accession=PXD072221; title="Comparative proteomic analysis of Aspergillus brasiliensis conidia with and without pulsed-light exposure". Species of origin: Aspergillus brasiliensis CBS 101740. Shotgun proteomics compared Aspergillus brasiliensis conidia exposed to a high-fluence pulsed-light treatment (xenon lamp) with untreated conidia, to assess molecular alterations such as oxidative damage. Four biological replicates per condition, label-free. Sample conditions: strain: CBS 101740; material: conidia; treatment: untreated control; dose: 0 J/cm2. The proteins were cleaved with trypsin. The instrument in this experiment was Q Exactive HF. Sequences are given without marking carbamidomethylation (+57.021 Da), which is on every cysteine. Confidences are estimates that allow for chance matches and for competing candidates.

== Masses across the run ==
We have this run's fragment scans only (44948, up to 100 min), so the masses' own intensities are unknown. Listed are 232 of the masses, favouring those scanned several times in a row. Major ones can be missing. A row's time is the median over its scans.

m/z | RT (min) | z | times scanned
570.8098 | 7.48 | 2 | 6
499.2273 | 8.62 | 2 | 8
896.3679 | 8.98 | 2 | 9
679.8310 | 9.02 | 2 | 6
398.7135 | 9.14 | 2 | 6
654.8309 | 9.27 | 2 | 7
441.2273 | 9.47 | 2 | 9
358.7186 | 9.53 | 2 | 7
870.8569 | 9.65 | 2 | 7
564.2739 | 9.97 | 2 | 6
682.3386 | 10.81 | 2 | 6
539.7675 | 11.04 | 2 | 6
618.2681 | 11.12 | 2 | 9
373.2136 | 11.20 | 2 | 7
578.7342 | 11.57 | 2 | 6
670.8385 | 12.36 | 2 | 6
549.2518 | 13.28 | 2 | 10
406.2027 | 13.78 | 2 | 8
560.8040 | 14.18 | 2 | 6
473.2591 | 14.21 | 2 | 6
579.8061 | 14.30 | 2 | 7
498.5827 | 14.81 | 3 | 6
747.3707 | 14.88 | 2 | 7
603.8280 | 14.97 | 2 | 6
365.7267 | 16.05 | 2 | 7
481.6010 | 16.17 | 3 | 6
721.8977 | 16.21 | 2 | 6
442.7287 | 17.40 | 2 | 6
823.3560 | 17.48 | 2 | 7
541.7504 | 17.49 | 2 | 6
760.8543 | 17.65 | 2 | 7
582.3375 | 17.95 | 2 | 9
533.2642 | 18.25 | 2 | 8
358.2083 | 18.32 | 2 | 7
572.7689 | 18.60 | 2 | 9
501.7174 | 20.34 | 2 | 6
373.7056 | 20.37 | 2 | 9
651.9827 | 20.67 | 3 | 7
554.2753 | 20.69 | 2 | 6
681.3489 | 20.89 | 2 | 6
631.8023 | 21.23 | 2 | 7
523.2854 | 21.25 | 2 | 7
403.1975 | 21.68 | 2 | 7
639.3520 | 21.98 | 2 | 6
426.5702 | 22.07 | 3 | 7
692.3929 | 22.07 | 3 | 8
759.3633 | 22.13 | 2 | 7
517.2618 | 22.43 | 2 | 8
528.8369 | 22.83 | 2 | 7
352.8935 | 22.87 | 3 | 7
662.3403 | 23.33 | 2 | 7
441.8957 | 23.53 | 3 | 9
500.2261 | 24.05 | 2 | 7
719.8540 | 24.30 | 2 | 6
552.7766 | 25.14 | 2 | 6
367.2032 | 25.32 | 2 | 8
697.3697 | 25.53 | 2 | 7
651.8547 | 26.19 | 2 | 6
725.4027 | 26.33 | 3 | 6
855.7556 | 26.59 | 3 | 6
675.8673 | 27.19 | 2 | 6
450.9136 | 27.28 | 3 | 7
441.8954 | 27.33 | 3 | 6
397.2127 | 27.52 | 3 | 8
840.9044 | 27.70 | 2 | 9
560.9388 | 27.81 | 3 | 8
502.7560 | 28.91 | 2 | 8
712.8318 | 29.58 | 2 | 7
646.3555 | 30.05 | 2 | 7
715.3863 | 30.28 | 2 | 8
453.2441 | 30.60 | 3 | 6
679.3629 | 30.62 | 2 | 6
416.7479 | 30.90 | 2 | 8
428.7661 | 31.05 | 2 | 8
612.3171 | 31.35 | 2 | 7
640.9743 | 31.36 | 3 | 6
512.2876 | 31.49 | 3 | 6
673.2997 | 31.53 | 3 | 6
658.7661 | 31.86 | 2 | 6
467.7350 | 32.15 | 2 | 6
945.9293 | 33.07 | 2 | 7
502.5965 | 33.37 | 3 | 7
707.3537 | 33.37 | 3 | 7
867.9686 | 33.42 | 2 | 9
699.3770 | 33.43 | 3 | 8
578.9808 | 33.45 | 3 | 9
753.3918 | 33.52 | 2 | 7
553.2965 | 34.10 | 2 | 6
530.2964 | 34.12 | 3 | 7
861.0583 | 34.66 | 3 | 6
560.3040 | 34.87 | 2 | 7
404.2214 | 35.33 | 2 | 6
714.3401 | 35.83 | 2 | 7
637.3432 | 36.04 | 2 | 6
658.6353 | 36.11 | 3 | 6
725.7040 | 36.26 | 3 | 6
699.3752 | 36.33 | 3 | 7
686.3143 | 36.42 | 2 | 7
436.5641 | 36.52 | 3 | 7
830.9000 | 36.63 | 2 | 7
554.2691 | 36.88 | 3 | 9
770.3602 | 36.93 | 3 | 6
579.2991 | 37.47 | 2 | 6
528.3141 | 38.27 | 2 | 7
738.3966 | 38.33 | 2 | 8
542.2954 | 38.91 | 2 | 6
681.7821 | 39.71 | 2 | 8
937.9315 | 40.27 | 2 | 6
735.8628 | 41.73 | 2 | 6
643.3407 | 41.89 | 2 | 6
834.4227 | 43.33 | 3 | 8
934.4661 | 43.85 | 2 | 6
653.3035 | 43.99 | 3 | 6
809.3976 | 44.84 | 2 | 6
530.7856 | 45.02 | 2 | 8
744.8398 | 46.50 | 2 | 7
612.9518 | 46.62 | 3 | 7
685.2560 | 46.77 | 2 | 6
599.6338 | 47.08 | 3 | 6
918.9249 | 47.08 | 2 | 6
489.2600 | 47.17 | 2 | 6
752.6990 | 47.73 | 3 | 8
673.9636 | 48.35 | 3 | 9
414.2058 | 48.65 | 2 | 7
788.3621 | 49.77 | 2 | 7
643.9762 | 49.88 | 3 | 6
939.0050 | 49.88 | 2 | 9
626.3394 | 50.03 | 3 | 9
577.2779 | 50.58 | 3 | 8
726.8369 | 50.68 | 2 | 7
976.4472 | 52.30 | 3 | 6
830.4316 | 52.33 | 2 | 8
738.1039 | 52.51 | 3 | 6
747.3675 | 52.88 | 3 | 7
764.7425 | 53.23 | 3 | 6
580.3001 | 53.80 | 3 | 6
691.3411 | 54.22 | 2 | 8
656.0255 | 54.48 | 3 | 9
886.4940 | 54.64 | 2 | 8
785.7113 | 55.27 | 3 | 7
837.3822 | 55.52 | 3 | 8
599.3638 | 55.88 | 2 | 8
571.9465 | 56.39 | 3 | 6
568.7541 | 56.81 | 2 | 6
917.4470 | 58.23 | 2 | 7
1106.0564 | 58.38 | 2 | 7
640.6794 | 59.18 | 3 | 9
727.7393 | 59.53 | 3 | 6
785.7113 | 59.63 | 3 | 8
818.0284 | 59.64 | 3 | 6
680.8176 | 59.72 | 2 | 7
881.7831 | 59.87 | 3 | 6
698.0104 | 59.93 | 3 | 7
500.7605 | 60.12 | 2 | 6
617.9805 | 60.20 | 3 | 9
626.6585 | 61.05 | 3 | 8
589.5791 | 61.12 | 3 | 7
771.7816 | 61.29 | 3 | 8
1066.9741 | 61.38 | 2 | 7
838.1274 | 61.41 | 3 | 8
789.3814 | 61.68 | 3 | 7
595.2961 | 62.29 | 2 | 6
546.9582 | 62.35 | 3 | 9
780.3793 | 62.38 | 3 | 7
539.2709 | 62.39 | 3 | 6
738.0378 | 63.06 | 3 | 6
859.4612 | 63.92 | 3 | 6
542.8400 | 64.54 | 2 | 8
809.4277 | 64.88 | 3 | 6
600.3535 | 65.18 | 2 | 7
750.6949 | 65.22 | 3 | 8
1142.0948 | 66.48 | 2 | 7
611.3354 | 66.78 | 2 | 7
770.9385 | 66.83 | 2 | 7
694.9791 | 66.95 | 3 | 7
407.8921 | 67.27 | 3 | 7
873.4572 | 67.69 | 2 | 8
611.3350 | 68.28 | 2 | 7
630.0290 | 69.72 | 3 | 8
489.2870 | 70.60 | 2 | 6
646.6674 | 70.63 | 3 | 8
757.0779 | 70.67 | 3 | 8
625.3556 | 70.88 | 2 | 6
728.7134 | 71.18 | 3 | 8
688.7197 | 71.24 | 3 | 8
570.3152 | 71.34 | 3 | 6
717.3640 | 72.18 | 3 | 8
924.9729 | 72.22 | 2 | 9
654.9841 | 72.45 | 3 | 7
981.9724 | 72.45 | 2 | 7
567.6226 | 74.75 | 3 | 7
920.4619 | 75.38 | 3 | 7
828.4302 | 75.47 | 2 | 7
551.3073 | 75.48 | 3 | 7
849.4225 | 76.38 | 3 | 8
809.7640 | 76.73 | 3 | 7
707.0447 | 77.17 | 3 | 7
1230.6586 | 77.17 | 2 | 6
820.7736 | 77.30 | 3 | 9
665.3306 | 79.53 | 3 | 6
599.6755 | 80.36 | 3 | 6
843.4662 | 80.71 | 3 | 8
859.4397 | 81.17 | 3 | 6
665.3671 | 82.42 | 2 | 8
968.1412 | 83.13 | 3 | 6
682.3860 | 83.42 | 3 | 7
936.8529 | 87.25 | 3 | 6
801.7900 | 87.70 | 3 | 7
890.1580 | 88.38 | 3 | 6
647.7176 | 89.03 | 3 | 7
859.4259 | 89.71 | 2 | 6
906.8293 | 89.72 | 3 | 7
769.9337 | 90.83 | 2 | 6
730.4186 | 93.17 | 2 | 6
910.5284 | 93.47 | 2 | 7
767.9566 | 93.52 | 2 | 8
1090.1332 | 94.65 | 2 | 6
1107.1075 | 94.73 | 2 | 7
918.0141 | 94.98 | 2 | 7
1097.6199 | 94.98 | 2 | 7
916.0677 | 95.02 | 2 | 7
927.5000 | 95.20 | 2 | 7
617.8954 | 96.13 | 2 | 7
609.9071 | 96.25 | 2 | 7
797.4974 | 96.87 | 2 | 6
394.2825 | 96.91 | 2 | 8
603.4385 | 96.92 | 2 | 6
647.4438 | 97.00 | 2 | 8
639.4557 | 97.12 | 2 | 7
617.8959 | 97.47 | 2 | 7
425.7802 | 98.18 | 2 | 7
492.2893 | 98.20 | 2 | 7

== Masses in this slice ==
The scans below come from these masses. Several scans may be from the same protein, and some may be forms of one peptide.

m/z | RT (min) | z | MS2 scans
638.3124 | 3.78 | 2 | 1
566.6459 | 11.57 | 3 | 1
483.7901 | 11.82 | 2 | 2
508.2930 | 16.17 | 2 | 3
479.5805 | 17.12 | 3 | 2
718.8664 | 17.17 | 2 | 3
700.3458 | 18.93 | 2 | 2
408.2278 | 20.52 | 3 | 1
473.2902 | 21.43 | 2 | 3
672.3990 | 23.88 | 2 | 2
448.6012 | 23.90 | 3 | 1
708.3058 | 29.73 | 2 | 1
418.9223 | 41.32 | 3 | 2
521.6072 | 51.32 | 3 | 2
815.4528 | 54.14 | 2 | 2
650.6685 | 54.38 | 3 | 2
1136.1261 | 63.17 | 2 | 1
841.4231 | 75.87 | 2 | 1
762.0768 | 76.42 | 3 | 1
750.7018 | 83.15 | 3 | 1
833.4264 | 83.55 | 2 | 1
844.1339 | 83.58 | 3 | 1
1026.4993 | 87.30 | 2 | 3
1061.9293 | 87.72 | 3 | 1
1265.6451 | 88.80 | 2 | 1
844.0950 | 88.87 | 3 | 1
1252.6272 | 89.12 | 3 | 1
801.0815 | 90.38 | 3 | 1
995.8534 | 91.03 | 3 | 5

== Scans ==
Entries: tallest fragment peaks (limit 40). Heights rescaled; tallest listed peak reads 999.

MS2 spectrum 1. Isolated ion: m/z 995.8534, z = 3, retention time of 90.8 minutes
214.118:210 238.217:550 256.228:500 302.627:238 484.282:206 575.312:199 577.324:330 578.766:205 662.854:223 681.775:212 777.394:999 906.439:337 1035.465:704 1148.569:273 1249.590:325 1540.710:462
Peak annotations:
| m/z | ion |
|---|---|
| 777.394 | y7 |
| 906.439 | y8 +E |
| 1035.465 | y9 +E |
| 1148.569 | y10 +I |
| 1249.590 | y11 +T |
| 1540.710 | y14 +SGF |
Possible peptides:
1. SITQLLFETSLLVSGFTIEEPASFAER (60%)

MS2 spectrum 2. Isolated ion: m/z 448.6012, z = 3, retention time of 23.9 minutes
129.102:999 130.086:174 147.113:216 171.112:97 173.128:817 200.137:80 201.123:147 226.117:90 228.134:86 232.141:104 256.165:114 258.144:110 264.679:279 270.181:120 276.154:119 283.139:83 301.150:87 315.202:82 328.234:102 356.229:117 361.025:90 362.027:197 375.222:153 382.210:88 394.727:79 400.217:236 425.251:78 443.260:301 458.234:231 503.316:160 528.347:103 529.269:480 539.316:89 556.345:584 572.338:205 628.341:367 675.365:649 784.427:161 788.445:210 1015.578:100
Peak annotations:
| m/z | ion |
|---|---|
| 147.113 | y1 +K |
| 276.154 | y2 +E |
| 375.222 | y3 +V |
| 503.316 | y4 +K |
| 675.365 | y6 +GD |
| 788.445 | y7 +L |
| 394.727 | y7²⁺ |
| 1015.578 | y9 +NI |
| 572.338 | y10²⁺ +K |
| 201.123 | b2 +SL |
| 443.260 | b4 +KN |
| 556.345 | b5 +I |
| 129.102 | y1-H2O |
| 130.086 | y1-NH3 |
| 258.144 | y2-H2O |
| 425.251 | b4-H2O |
| 539.316 | b5-NH3 |
| 173.128 | a2 |
| 528.347 | a5 |
| 200.137 | int(NI-CO) |
| 228.134 | int(NI) |
| 301.150 | int(GDK) |
| 356.229 | int(LKN) |
| 400.217 | int(GDKV) |
Possible peptides:
1. SLKNILGDKVEK (99%)
Further peaks fit a co-eluting peptide: LGVVAPEGR/2 at m/z 449.26, with b2 171.112, y2 232.141, b3 270.181, y4 458.234, y5 529.269, y6 628.341, y8 784.427

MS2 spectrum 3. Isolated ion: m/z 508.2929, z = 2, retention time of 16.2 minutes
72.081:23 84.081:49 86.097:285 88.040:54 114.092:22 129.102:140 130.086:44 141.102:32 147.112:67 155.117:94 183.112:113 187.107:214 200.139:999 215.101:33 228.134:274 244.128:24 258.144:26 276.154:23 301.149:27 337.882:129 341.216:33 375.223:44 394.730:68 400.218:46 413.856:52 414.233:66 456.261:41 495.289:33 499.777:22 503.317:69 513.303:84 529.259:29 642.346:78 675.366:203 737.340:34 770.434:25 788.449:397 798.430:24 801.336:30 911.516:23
Relative to scan 2, the neutral mass is about 328.21 Da lighter. The peaks in common include scan 2's y1, y2, y3, y4, y6, y7 and y7²⁺. Shifted by that mass: that scan's b5 to 228.134 (b2 here).
Peak annotations:
| m/z | ion |
|---|---|
| 147.112 | y1 +K |
| 276.154 | y2 +E |
| 375.223 | y3 +V |
| 503.317 | y4 +K |
| 675.366 | y6 +GD |
| 788.449 | y7 +L |
| 394.730 | y7²⁺ |
| 228.134 | b2 +NI |
| 341.216 | b3 +L |
| 129.102 | y1-H2O |
| 130.086 | y1-NH3 |
| 258.144 | y2-H2O |
| 770.434 | y7-H2O |
| 200.139 | a2 |
| 499.777 | p-NH3²⁺ |
| 244.128 | int(DK) |
| 301.149 | int(GDK) |
| 400.218 | int(GDKV) |
| 414.233 | int(LGDK) |
| 72.081 | imm(V) |
| 84.081 | imm(K-NH3) |
| 86.097 | imm(L/I) |
| 88.040 | imm(D) |
Possible peptides:
1. NILGDKVEK (99%)

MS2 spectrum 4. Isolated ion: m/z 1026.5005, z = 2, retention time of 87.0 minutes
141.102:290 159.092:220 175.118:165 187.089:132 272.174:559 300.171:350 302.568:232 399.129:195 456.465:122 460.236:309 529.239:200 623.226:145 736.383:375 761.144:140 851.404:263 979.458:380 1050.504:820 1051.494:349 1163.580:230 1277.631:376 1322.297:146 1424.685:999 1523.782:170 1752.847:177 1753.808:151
Peak annotations:
| m/z | ion |
|---|---|
| 175.118 | y1 +R |
| 272.174 | y2 +P |
| 460.236 | y4 +GM |
| 736.383 | y6 +YI |
| 851.404 | y7 +D |
| 979.458 | y8 +Q |
| 1050.504 | y9 +A |
| 1163.580 | y10 +L |
| 1277.631 | y11 +N |
| 1424.685 | y12 +F |
| 1523.782 | y13 +V |
| 1752.847 | y15 +ND |
| 300.171 | b2 +LW |
| 529.239 | b4 +ND |
| 159.092 | imm(W) |
Possible peptides:
1. LWNDVFNLAQDYIGMPR (99%)

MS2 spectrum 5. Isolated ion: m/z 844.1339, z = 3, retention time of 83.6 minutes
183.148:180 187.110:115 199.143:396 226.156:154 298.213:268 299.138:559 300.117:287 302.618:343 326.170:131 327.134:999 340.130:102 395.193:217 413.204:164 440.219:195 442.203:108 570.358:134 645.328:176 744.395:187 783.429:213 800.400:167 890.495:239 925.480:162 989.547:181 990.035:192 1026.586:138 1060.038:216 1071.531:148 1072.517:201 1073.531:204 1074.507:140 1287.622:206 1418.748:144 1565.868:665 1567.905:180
Peak annotations:
| m/z | ion |
|---|---|
| 570.358 | y5 |
| 800.400 | y7 +DD |
| 1026.586 | y9 +LI |
| 1565.868 | y14 |
| 783.429 | y14²⁺ |
| 989.547 | y18²⁺ |
| 327.134 | b2 +YY |
| 440.219 | b3 +I |
| 226.156 | y2-H2O |
| 299.138 | a2 |
| 300.117 | int(PDS) |
| 326.170 | int(LPD) |
| 413.204 | int(LPDS) |
Possible peptides:
1. YYILPDSLPLDTLLIDDTPKPK (90%)

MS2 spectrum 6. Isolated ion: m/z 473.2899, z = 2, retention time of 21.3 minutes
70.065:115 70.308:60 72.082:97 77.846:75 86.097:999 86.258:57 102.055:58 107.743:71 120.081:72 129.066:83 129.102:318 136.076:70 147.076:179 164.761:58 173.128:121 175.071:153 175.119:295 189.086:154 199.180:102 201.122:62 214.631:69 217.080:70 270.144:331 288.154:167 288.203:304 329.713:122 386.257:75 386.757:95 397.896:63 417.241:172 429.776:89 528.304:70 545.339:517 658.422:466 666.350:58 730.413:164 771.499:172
Peak annotations:
| m/z | ion |
|---|---|
| 175.119 | y1 +R |
| 288.203 | y2 +L |
| 417.241 | y3 +E |
| 545.339 | y4 +K |
| 658.422 | y5 +I |
| 329.713 | y5²⁺ |
| 771.499 | y6 +I |
| 386.257 | y6²⁺ |
| 429.776 | y7²⁺ +S |
| 175.071 | b2 +SS |
| 288.154 | b3 +I |
| 528.304 | y4-NH3 |
| 270.144 | b3-H2O |
| 147.076 | a2 |
| 173.128 | int(SI-CO) |
| 201.122 | int(SI) |
| 86.097 | imm(L/I) |
| 102.055 | imm(E) |
Possible peptides:
1. SSIIKELR (99%)

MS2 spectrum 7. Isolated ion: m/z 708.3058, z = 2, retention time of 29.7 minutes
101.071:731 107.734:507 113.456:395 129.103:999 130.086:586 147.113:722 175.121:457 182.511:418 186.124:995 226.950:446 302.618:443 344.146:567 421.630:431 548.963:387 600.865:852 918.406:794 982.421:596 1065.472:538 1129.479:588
Peak annotations: no ion series assigned
Possible peptides: unassigned

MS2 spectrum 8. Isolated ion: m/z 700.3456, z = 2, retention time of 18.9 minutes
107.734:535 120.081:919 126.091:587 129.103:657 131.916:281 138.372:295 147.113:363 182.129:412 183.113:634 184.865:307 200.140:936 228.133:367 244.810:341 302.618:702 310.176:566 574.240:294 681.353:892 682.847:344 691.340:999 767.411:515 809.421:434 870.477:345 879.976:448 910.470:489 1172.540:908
Peak annotations:
| m/z | ion |
|---|---|
| 147.113 | y1 +K |
| 310.176 | y2 +Y |
| 681.353 | y6 |
| 809.421 | y7 +Q |
| 910.470 | y8 +T |
| 1172.540 | y10 +DF |
| 228.133 | b2 +QV |
| 129.103 | y1-H2O |
| 574.240 | b5-NH3 |
| 200.140 | a2 |
| 691.340 | p-H2O²⁺ |
| 120.081 | imm(F) |
Possible peptides:
1. QVDFTQGGKEYK (99%)

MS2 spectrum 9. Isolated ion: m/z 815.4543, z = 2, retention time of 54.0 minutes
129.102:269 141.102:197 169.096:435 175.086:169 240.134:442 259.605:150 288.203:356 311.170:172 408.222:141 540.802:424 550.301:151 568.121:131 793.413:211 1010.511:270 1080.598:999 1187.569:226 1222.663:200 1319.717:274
Peak annotations:
| m/z | ion |
|---|---|
| 288.203 | y2 +LR |
| 1080.598 | y10 |
| 540.802 | y10²⁺ |
| 1222.663 | y12 +AA |
| 1319.717 | y13 +P |
| 240.134 | b3 +AAP |
| 311.170 | b4 +A |
| 408.222 | b5 +P |
| 550.301 | b7 +AA |
| 141.102 | int(AP-CO) |
| 169.096 | int(AP) |
Possible peptides:
1. AAPAPAAPPSPSVIDLR (85%)

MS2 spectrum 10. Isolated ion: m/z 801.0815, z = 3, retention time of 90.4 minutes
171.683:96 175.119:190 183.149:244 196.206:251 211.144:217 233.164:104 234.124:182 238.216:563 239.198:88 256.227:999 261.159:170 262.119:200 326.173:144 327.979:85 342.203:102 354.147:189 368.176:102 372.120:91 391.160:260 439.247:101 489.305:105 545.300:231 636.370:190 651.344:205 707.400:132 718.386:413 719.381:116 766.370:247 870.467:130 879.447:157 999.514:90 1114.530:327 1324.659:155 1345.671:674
Peak annotations:
| m/z | ion |
|---|---|
| 489.305 | y4 |
| 636.370 | y5 +F |
| 707.400 | y6 +A |
| 870.467 | y7 +Y |
| 999.514 | y8 +E |
| 1114.530 | y9 +D |
| 1324.659 | y11 +PI |
| 262.119 | b2 +NF |
| 391.160 | b3 +E |
| 234.124 | a2 |
| 326.173 | int(DPI) |
| 342.203 | int(EVL) |
Possible peptides:
1. NFEVLFLVDPIDEYAFTQLK (90%)

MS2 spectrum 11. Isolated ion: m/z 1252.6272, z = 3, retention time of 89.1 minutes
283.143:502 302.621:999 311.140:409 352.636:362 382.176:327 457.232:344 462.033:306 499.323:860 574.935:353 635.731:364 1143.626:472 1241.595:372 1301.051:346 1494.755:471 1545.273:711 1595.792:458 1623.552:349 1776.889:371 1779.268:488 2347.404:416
Peak annotations:
| m/z | ion |
|---|---|
| 499.323 | y5 |
| 1143.626 | y12 |
| 1494.755 | y28²⁺ |
| 1545.273 | y29²⁺ +T |
| 311.140 | b2 +YF |
| 382.176 | b3 +A |
| 283.143 | a2 |
Possible peptides:
1. YFAGQVTGEDYADFLTSLLYN(deam)EISTAGKAEPAAKL isolated at M+1 (35%)
2. YFAGQVTGEDYADFLTSLLYNEISTAGKAEPAAKL isolated at M+2 (20%)

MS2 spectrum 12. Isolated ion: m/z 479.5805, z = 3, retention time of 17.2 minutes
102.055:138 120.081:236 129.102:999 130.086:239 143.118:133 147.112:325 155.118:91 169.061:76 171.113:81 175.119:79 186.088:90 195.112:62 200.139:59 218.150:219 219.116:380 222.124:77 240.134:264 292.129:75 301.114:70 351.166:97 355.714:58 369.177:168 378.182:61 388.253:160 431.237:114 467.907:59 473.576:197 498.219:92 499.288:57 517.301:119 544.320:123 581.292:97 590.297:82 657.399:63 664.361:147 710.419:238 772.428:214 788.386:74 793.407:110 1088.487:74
Peak annotations:
| m/z | ion |
|---|---|
| 147.112 | y1 +K |
| 218.150 | y2 +A |
| 388.253 | y4 +GL |
| 517.301 | y5 +E |
| 664.361 | y6 +F |
| 793.407 | y7 +E |
| 590.297 | y10²⁺ +EEK |
| 129.102 | y1-H2O |
| 130.086 | y1-NH3 |
| 200.139 | y2-H2O |
| 499.288 | y5-H2O |
| 581.292 | y10-H2O²⁺ |
| 240.134 | b2-H2O |
| 369.177 | b3-H2O |
| 498.219 | b4-H2O |
| 378.182 | b6-H2O²⁺ |
| 1088.487 | b9-H2O |
| 102.055 | a1 |
| 473.576 | p-H2O³⁺ |
| 143.118 | int(GL-CO) |
| 171.113 | int(GL) |
| 120.081 | imm(F) |
Possible peptides:
1. EKEEKEFEGLAK (99%)

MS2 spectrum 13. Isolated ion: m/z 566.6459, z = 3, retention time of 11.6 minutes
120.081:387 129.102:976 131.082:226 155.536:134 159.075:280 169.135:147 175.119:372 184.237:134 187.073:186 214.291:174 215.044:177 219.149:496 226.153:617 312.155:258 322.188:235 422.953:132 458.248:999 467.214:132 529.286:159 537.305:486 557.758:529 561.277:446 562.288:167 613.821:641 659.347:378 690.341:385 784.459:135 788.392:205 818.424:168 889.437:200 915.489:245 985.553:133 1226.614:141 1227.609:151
Peak annotations:
| m/z | ion |
|---|---|
| 175.119 | y1 +R |
| 690.341 | y5 |
| 915.489 | y7 +PK |
| 458.248 | y7²⁺ |
| 613.821 | y10²⁺ +PVD |
| 219.149 | a2 |
| 312.155 | int(PVD) |
| 537.305 | int(PKPVD) |
| 120.081 | imm(F) |
Possible peptides:
1. FVPKPVDPKEEKER (90%)

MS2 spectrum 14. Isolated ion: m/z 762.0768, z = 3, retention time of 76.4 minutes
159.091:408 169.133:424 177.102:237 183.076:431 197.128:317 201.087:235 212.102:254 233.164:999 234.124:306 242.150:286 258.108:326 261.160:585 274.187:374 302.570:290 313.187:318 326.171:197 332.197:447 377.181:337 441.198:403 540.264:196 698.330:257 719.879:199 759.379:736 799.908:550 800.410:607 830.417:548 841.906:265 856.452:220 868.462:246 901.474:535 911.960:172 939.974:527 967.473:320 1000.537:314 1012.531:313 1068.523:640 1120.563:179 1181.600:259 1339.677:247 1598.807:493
Peak annotations:
| m/z | ion |
|---|---|
| 274.187 | y2 +VR |
| 901.474 | y8 |
| 1000.537 | y9 +V |
| 1598.807 | y14 |
| 799.908 | y14²⁺ |
| 856.452 | y15²⁺ +I |
| 1012.531 | y18²⁺ +ALQ |
| 261.160 | b2 +IF |
| 332.197 | b3 +A |
| 911.960 | y16-NH3²⁺ |
| 233.164 | a2 |
| 313.187 | int(ALQ) |
| 326.171 | int(IPD) |
| 800.410 | y14²⁺ iso1 |
Possible peptides:
1. IFALQIPDEEKVAIDVNDVR (90%)

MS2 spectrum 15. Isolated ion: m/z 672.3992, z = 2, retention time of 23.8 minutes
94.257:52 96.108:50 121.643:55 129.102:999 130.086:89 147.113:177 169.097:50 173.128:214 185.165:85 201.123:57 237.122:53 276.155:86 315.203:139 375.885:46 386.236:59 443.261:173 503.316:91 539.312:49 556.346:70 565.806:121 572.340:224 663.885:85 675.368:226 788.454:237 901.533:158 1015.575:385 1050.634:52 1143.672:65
Same neutral mass as scan 2, at another charge and at about the same time. The peaks in common include that scan's b5, y1, y2, y4, y6, y7, y9 and y10²⁺.
Peak annotations:
| m/z | ion |
|---|---|
| 147.113 | y1 +K |
| 276.155 | y2 +E |
| 503.316 | y4 +KV |
| 675.368 | y6 +GD |
| 788.454 | y7 +L |
| 901.533 | y8 +I |
| 1015.575 | y9 +N |
| 1143.672 | y10 +K |
| 572.340 | y10²⁺ |
| 201.123 | b2 +SL |
| 443.261 | b4 +KN |
| 556.346 | b5 +I |
| 129.102 | y1-H2O |
| 130.086 | y1-NH3 |
| 539.312 | b5-NH3 |
| 1050.634 | b10-H2O |
| 173.128 | a2 |
| 663.885 | p-NH3²⁺ |
Possible peptides:
1. SLKNILGDKVEK (99%)

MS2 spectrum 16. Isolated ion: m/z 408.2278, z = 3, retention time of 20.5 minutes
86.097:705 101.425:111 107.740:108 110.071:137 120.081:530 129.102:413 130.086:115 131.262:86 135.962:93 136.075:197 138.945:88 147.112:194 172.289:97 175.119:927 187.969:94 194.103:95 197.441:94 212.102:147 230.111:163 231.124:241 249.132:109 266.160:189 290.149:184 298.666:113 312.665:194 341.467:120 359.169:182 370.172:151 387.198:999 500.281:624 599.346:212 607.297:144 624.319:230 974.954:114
Peak annotations:
| m/z | ion |
|---|---|
| 175.119 | y1 +R |
| 290.149 | y2 +D |
| 387.198 | y3 +P |
| 194.103 | y3²⁺ |
| 500.281 | y4 +L |
| 599.346 | y5 +V |
| 266.160 | b2 +KH |
| 624.319 | b5 +PNF |
| 312.665 | b5²⁺ |
| 370.172 | y3-NH3 |
| 249.132 | b2-NH3 |
| 607.297 | b5-NH3 |
| 212.102 | int(PN) |
| 359.169 | int(PNF) |
| 86.097 | imm(L/I) |
| 110.071 | imm(H) |
| 120.081 | imm(F) |
Possible peptides:
1. KHPNFVLPDR (99%)

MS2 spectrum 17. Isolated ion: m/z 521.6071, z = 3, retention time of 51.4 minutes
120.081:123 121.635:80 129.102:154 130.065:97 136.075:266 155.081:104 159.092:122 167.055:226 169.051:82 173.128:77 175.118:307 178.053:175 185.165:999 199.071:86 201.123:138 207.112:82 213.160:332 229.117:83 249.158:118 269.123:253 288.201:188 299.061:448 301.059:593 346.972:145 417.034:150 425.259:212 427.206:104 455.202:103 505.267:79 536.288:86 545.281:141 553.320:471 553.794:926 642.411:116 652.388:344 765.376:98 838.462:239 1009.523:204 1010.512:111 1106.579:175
Peak annotations:
| m/z | ion |
|---|---|
| 175.118 | y1 +R |
| 288.201 | y2 +L |
| 425.259 | y3 +H |
| 553.320 | y4 +Q |
| 652.388 | y5 +V |
| 838.462 | y6 +W |
| 1009.523 | y8 +GN |
| 505.267 | y8²⁺ |
| 1106.579 | y9 +P |
| 553.794 | y9²⁺ |
| 213.160 | b2 +IV |
| 536.288 | y4-NH3 |
| 545.281 | y9-NH3²⁺ |
| 185.165 | a2 |
| 155.081 | int(PG) |
| 201.123 | int(VE-CO) |
| 229.117 | int(VE) |
| 269.123 | int(PGN) |
| 455.202 | int(PGNW) |
| 159.092 | imm(W) |
Possible peptides:
1. IVEDPGNWVQHLR (99%)

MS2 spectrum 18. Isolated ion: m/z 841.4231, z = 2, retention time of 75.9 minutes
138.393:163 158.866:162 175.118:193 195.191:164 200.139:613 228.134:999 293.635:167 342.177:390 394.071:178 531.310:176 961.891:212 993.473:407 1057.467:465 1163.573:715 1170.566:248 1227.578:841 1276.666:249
Peak annotations:
| m/z | ion |
|---|---|
| 175.118 | y1 +R |
| 531.310 | y4 +GWL |
| 1057.467 | y8 |
| 1170.566 | y9 +L |
| 1227.578 | y10 +G |
| 228.134 | b2 +NL |
| 342.177 | b3 +N |
| 993.473 | y8-CH4SO |
| 1276.666 | y11-CH4SO |
| 200.139 | a2 |
Possible peptides:
1. NLNIGLSYM(ox)EGWLR (99%)

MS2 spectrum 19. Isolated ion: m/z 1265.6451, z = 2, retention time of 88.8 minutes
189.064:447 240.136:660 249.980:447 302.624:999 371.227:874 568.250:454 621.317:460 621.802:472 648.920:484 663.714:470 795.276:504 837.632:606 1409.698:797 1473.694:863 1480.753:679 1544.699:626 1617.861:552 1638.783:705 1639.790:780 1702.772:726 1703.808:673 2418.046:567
Peak annotations:
| m/z | ion |
|---|---|
| 1473.694 | y11 |
| 1544.699 | y12 +A |
| 1702.772 | y14 +SA |
| 371.227 | b4 |
| 1409.698 | y11-CH4SO |
| 240.136 | b3-H2O |
Possible peptides:
1. GTVLIETISAAFEM(ox)DEIIYELR isolated at M+1 (60%)

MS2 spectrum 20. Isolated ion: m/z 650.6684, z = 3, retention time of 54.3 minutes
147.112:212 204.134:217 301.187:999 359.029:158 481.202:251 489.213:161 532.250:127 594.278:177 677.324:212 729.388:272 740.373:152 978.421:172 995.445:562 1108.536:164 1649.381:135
Peak annotations:
| m/z | ion |
|---|---|
| 147.112 | y1 +K |
| 204.134 | y2 +G |
| 301.187 | y3 +P |
| 729.388 | y7 |
| 481.202 | b4 |
| 594.278 | b5 +I |
| 995.445 | b9 |
| 1108.536 | b10 +L |
| 677.324 | b6-H2O |
| 978.421 | b9-NH3 |
| 489.213 | b9-H2O²⁺ |
Possible peptides:
1. EDVHITANDLLNTNVPGK (90%)

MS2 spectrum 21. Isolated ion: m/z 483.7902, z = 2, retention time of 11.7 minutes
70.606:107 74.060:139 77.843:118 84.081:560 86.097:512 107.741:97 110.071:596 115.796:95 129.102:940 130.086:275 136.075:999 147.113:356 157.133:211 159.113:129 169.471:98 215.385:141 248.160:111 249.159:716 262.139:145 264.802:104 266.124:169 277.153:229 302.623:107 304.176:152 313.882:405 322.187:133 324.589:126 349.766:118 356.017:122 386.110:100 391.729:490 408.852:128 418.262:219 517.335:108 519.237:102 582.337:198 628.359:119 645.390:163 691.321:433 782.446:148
Peak annotations:
| m/z | ion |
|---|---|
| 147.113 | y1 +K |
| 248.160 | y2 +T |
| 418.262 | y4 +LG |
| 517.335 | y5 +V |
| 645.390 | y6 +Q |
| 782.446 | y7 +H |
| 391.729 | y7²⁺ |
| 322.187 | b3 +ALH |
| 129.102 | y1-H2O |
| 130.086 | y1-NH3 |
| 628.359 | y6-NH3 |
| 304.176 | b3-H2O |
| 157.133 | a2 |
| 74.060 | imm(T) |
| 84.081 | imm(K-NH3) |
| 86.097 | imm(L/I) |
| 110.071 | imm(H) |
Possible peptides:
1. ALHQVLGTK (99%)

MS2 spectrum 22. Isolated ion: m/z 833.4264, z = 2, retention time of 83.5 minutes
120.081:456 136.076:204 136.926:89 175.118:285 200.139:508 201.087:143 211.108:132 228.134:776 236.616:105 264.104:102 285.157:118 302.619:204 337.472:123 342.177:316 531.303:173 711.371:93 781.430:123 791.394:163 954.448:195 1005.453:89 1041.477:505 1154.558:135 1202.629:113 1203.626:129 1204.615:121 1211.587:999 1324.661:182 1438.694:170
Relative to scan 18, this peptide measures about 15.99 Da lighter. Recurring here: scan 18's b2, b3, y1 and y4. Shifted by that mass: that scan's y8 to 1041.477, y9 to 1154.558, y10 to 1211.587.
Peak annotations:
| m/z | ion |
|---|---|
| 175.118 | y1 +R |
| 531.303 | y4 +GWL |
| 954.448 | y7 +YME |
| 1041.477 | y8 +S |
| 1154.558 | y9 +L |
| 1211.587 | y10 +G |
| 1324.661 | y11 +I |
| 228.134 | b2 +NL |
| 342.177 | b3 +N |
| 211.108 | b2-NH3 |
| 200.139 | a2 |
| 285.157 | int(NIG) |
| 136.076 | imm(Y) |
Possible peptides:
1. NLNIGLSYMEGWLR (99%)

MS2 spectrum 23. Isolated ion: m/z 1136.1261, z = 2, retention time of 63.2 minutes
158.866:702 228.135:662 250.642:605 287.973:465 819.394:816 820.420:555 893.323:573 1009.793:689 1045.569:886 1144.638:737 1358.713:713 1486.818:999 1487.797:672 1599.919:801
Peak annotations:
| m/z | ion |
|---|---|
| 819.394 | y8 |
| 1045.569 | y10 +IL |
| 1144.638 | y11 +V |
| 1358.713 | y13 +DV |
| 1486.818 | y14 +K |
| 1599.919 | y15 +L |
| 228.135 | b2 +VQ |
Possible peptides:
1. VQVDTQLKDVVILGNVSSEAR isolated at M+1 (90%)

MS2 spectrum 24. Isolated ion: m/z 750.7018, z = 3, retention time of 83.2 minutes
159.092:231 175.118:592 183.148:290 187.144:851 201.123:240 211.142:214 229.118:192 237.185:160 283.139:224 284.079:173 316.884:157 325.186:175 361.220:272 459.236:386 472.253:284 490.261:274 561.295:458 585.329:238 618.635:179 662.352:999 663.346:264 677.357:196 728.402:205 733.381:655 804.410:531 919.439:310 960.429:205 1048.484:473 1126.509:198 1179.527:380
Peak annotations:
| m/z | ion |
|---|---|
| 175.118 | y1 +R |
| 361.220 | y3 +VS |
| 490.261 | y4 +E |
| 561.295 | y5 +A |
| 662.352 | y6 +T |
| 733.381 | y7 +A |
| 804.410 | y8 +A |
| 919.439 | y9 +D |
| 1048.484 | y10 +E |
| 1179.527 | y11 +M |
| 472.253 | y4-H2O |
| 183.148 | int(IP-CO) |
| 201.123 | int(EV-CO) |
| 211.142 | int(IP) |
| 229.118 | int(EV) |
| 325.186 | int(PIN) |
Possible peptides:
1. GVGCIPINFLMEDAATAEVSR (99%)

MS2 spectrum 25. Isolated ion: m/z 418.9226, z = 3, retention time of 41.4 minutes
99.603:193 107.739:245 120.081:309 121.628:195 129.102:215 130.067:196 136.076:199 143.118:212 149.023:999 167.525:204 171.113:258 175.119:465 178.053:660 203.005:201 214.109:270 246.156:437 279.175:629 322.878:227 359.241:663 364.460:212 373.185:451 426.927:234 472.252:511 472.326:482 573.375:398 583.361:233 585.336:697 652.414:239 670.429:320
Peak annotations:
| m/z | ion |
|---|---|
| 175.119 | y1 +R |
| 246.156 | y2 +A |
| 359.241 | y3 +I |
| 472.326 | y4 +L |
| 573.375 | y5 +T |
| 670.429 | y6 +P |
| 373.185 | b3 +TDR |
| 472.252 | b4 +V |
| 585.336 | b5 +L |
| 652.414 | y6-H2O |
Possible peptides:
1. TDRVLPTLIAR (99%)

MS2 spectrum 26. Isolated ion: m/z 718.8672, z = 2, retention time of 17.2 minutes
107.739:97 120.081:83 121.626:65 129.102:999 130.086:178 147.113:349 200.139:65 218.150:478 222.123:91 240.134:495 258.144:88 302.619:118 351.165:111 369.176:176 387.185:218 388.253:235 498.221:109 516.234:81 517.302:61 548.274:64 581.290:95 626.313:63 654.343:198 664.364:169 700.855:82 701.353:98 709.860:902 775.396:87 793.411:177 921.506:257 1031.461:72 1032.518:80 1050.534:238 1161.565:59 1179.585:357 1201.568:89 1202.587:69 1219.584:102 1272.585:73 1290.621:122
The same neutral mass as scan 12, at another charge and at about the same time. Recurring here: that scan's y1, y2, y4, y5, y6 and y7.
Peak annotations:
| m/z | ion |
|---|---|
| 147.113 | y1 +K |
| 218.150 | y2 +A |
| 388.253 | y4 +GL |
| 517.302 | y5 +E |
| 664.364 | y6 +F |
| 793.411 | y7 +E |
| 921.506 | y8 +K |
| 1050.534 | y9 +E |
| 1179.585 | y10 +E |
| 654.343 | y11²⁺ +K |
| 258.144 | b2 +EK |
| 387.185 | b3 +E |
| 516.234 | b4 +E |
| 1219.584 | b10 |
| 1290.621 | b11 +A |
| 129.102 | y1-H2O |
| 130.086 | y1-NH3 |
| 200.139 | y2-H2O |
| 775.396 | y7-H2O |
| 1032.518 | y9-H2O |
| 1161.565 | y10-H2O |
| 581.290 | y10-H2O²⁺ |
| 240.134 | b2-H2O |
| 369.176 | b3-H2O |
| 498.221 | b4-H2O |
| 626.313 | b5-H2O |
| 1031.461 | b8-H2O |
| 1201.568 | b10-H2O |
| 1272.585 | b11-H2O |
| 709.860 | p-H2O²⁺ |
| 120.081 | imm(F) |
Possible peptides:
1. EKEEKEFEGLAK (99%)

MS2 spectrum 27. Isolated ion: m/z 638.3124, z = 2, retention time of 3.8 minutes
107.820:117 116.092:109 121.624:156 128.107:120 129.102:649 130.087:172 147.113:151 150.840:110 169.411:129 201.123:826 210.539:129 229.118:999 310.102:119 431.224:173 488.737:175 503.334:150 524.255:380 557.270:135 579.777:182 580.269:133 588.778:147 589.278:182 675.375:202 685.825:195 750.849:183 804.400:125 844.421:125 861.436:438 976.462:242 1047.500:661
Peak annotations:
| m/z | ion |
|---|---|
| 147.113 | y1 +K |
| 503.334 | y4 +RTV |
| 675.375 | y6 +GD |
| 861.436 | y8 +GE |
| 431.224 | y8²⁺ |
| 976.462 | y9 +D |
| 488.737 | y9²⁺ |
| 1047.500 | y10 +A |
| 524.255 | y10²⁺ |
| 588.778 | y11²⁺ +E |
| 229.118 | b2 +VE |
| 129.102 | y1-H2O |
| 130.087 | y1-NH3 |
| 844.421 | y8-NH3 |
| 579.777 | y11-H2O²⁺ |
| 580.269 | y11-NH3²⁺ |
| 201.123 | a2 |
| 589.278 | y11²⁺ iso1 |
Possible peptides:
1. VEADGEGDRTVK (99%)

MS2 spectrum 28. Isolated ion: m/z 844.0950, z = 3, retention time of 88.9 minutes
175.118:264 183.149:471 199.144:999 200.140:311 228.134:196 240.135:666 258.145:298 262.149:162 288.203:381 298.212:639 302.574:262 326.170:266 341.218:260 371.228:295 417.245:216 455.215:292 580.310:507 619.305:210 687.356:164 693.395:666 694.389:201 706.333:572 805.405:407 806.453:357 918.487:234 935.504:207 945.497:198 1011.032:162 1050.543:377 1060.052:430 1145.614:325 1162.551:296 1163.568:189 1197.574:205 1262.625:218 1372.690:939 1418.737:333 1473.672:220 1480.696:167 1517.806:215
Peak annotations:
| m/z | ion |
|---|---|
| 175.118 | y1 +R |
| 288.203 | y2 +L |
| 417.245 | y3 +E |
| 580.310 | y4 +Y |
| 693.395 | y5 +I |
| 935.504 | y7 +EI |
| 1050.543 | y8 +D |
| 1197.574 | y9 +M(ox) |
| 1473.672 | y11 +FE |
| 258.145 | b3 +GTV |
| 371.228 | b4 +L |
| 918.487 | y7-NH3 |
| 1262.625 | y10-CH4SO |
| 240.135 | b3-H2O |
Possible peptides:
1. GTVLIETISAAFEM(ox)DEIIYELR isolated at M+1 (99%)

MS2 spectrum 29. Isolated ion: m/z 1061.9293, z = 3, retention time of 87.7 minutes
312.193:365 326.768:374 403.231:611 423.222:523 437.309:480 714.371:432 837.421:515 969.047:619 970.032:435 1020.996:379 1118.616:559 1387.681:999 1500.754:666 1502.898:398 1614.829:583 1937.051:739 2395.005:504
Peak annotations:
| m/z | ion |
|---|---|
| 423.222 | y3 +FEK |
| 837.421 | y7 |
| 1387.681 | y12 |
| 1500.754 | y13 +L |
| 1937.051 | y17 |
| 969.047 | y17²⁺ |
| 714.371 | b7-H2O |
| 437.309 | int(PIII) |
Possible peptides:
1. YGPITSITILGQPIIILHDANIATELFEK isolated at M+3 (55%)

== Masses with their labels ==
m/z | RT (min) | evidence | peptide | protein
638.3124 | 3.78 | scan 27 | VEADGEGDRTVK | Histidine kinase/HSP90-like ATPase domain-containing protein (A0A1L9UCE4)
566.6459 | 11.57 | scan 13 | FVPKPVDPKEEKER | tRNA-binding domain-containing protein (A0A1L9U5C9)
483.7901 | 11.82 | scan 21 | ALHQVLGTK | O-methylsterigmatocystin oxidoreductase (A0A1L9UB58)
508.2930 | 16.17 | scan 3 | NILGDKVEK | Histidine kinase/HSP90-like ATPase domain-containing protein (A0A1L9UCE4)
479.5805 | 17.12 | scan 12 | EKEEKEFEGLAK | Histidine kinase/HSP90-like ATPase domain-containing protein (A0A1L9UCE4)
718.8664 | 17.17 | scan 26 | EKEEKEFEGLAK | Histidine kinase/HSP90-like ATPase domain-containing protein (A0A1L9UCE4)
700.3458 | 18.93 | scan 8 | QVDFTQGGKEYK | Malate synthase (A0A1L9UBU2)
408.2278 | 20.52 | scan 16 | KHPNFVLPDR | Malate synthase (A0A1L9UBU2)
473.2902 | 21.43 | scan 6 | SSIIKELR | Histidine kinase/HSP90-like ATPase domain-containing protein (A0A1L9UCE4)
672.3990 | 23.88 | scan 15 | SLKNILGDKVEK | Histidine kinase/HSP90-like ATPase domain-containing protein (A0A1L9UCE4)
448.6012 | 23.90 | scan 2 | SLKNILGDKVEK | Histidine kinase/HSP90-like ATPase domain-containing protein (A0A1L9UCE4)
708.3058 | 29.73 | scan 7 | no label | -
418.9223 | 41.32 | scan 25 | TDRVLPTLIAR | Malate synthase (A0A1L9UBU2)
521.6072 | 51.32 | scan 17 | IVEDPGNWVQHLR | O-methylsterigmatocystin oxidoreductase (A0A1L9UB58)
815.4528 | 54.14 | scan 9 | AAPAPAAPPSPSVIDLR | tRNA-binding domain-containing protein (A0A1L9U5C9)
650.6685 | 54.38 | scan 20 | EDVHITANDLLNTNVPGK | Malate synthase (A0A1L9UBU2)
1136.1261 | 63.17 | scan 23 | VQVDTQLKDVVILGNVSSEAR isolated at M+1 | Malate synthase (A0A1L9UBU2)
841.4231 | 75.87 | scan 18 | NLNIGLSYM(ox)EGWLR | Malate synthase (A0A1L9UBU2)
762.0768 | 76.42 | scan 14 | IFALQIPDEEKVAIDVNDVR | tRNA-binding domain-containing protein (A0A1L9U5C9)
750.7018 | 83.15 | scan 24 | GVGCIPINFLMEDAATAEVSR | Malate synthase (A0A1L9UBU2)
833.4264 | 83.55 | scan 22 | NLNIGLSYMEGWLR | Malate synthase (A0A1L9UBU2)
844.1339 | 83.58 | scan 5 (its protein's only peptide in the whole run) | YYILPDSLPLDTLLIDDTPKPK | Small nuclear ribonucleoprotein Sm D1 (A0A1L9V1N0) (rests on one peptide)
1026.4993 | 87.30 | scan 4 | LWNDVFNLAQDYIGMPR | Malate synthase (A0A1L9UBU2)
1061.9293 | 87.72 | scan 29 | YGPITSITILGQPIIILHDANIATELFEK isolated at M+3 (uncertain) | O-methylsterigmatocystin oxidoreductase (A0A1L9UB58), if the peptide is right
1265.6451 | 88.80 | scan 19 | GTVLIETISAAFEM(ox)DEIIYELR isolated at M+1 (uncertain) | Malate synthase (A0A1L9UBU2), if the peptide is right
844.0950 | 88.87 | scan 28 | GTVLIETISAAFEM(ox)DEIIYELR isolated at M+1 | Malate synthase (A0A1L9UBU2)
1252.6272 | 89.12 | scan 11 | YFAGQVTGEDYADFLTSLLYN(deam)EISTAGKAEPAAKL isolated at M+1 (only a guess) | Malate synthase (A0A1L9UBU2), if the peptide is right
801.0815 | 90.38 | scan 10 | NFEVLFLVDPIDEYAFTQLK | Histidine kinase/HSP90-like ATPase domain-containing protein (A0A1L9UCE4)
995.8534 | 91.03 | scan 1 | SITQLLFETSLLVSGFTIEEPASFAER (uncertain) | Histidine kinase/HSP90-like ATPase domain-containing protein (A0A1L9UCE4), if the peptide is right

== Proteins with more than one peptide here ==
- Scans 2, 3, 6, 10, 12, 15, 26 and 27: 6 peptides of Histidine kinase/HSP90-like ATPase domain-containing protein (ASPBRDRAFT_131464, A0A1L9UCE4). These scans cover residues 489-508, 535-558, 613-620 and 623-634 of its 702 residues. Scan 1 may belong here too.
- Scans 4, 8, 16, 18, 20, 22, 23, 24, 25 and 28: 9 peptides of Malate synthase (ASPBRDRAFT_46355, A0A1L9UBU2). These scans cover residues 2-22, 144-155, 158-168, 226-242, 247-268, 291-300, 397-414 and 423-457 of its 542 residues. Scans 11 and 19 may belong here too.
- Scans 9, 13 and 14: 3 peptides of tRNA-binding domain-containing protein (ASPBRDRAFT_48399, A0A1L9U5C9). These scans cover residues 141-174 and 242-258 of its 451 residues.
- Scans 17 and 21: 2 peptides of O-methylsterigmatocystin oxidoreductase (ASPBRDRAFT_46187, A0A1L9UB58). These scans cover residues 132-140 and 161-173 of its 509 residues. Scan 29 may belong here too.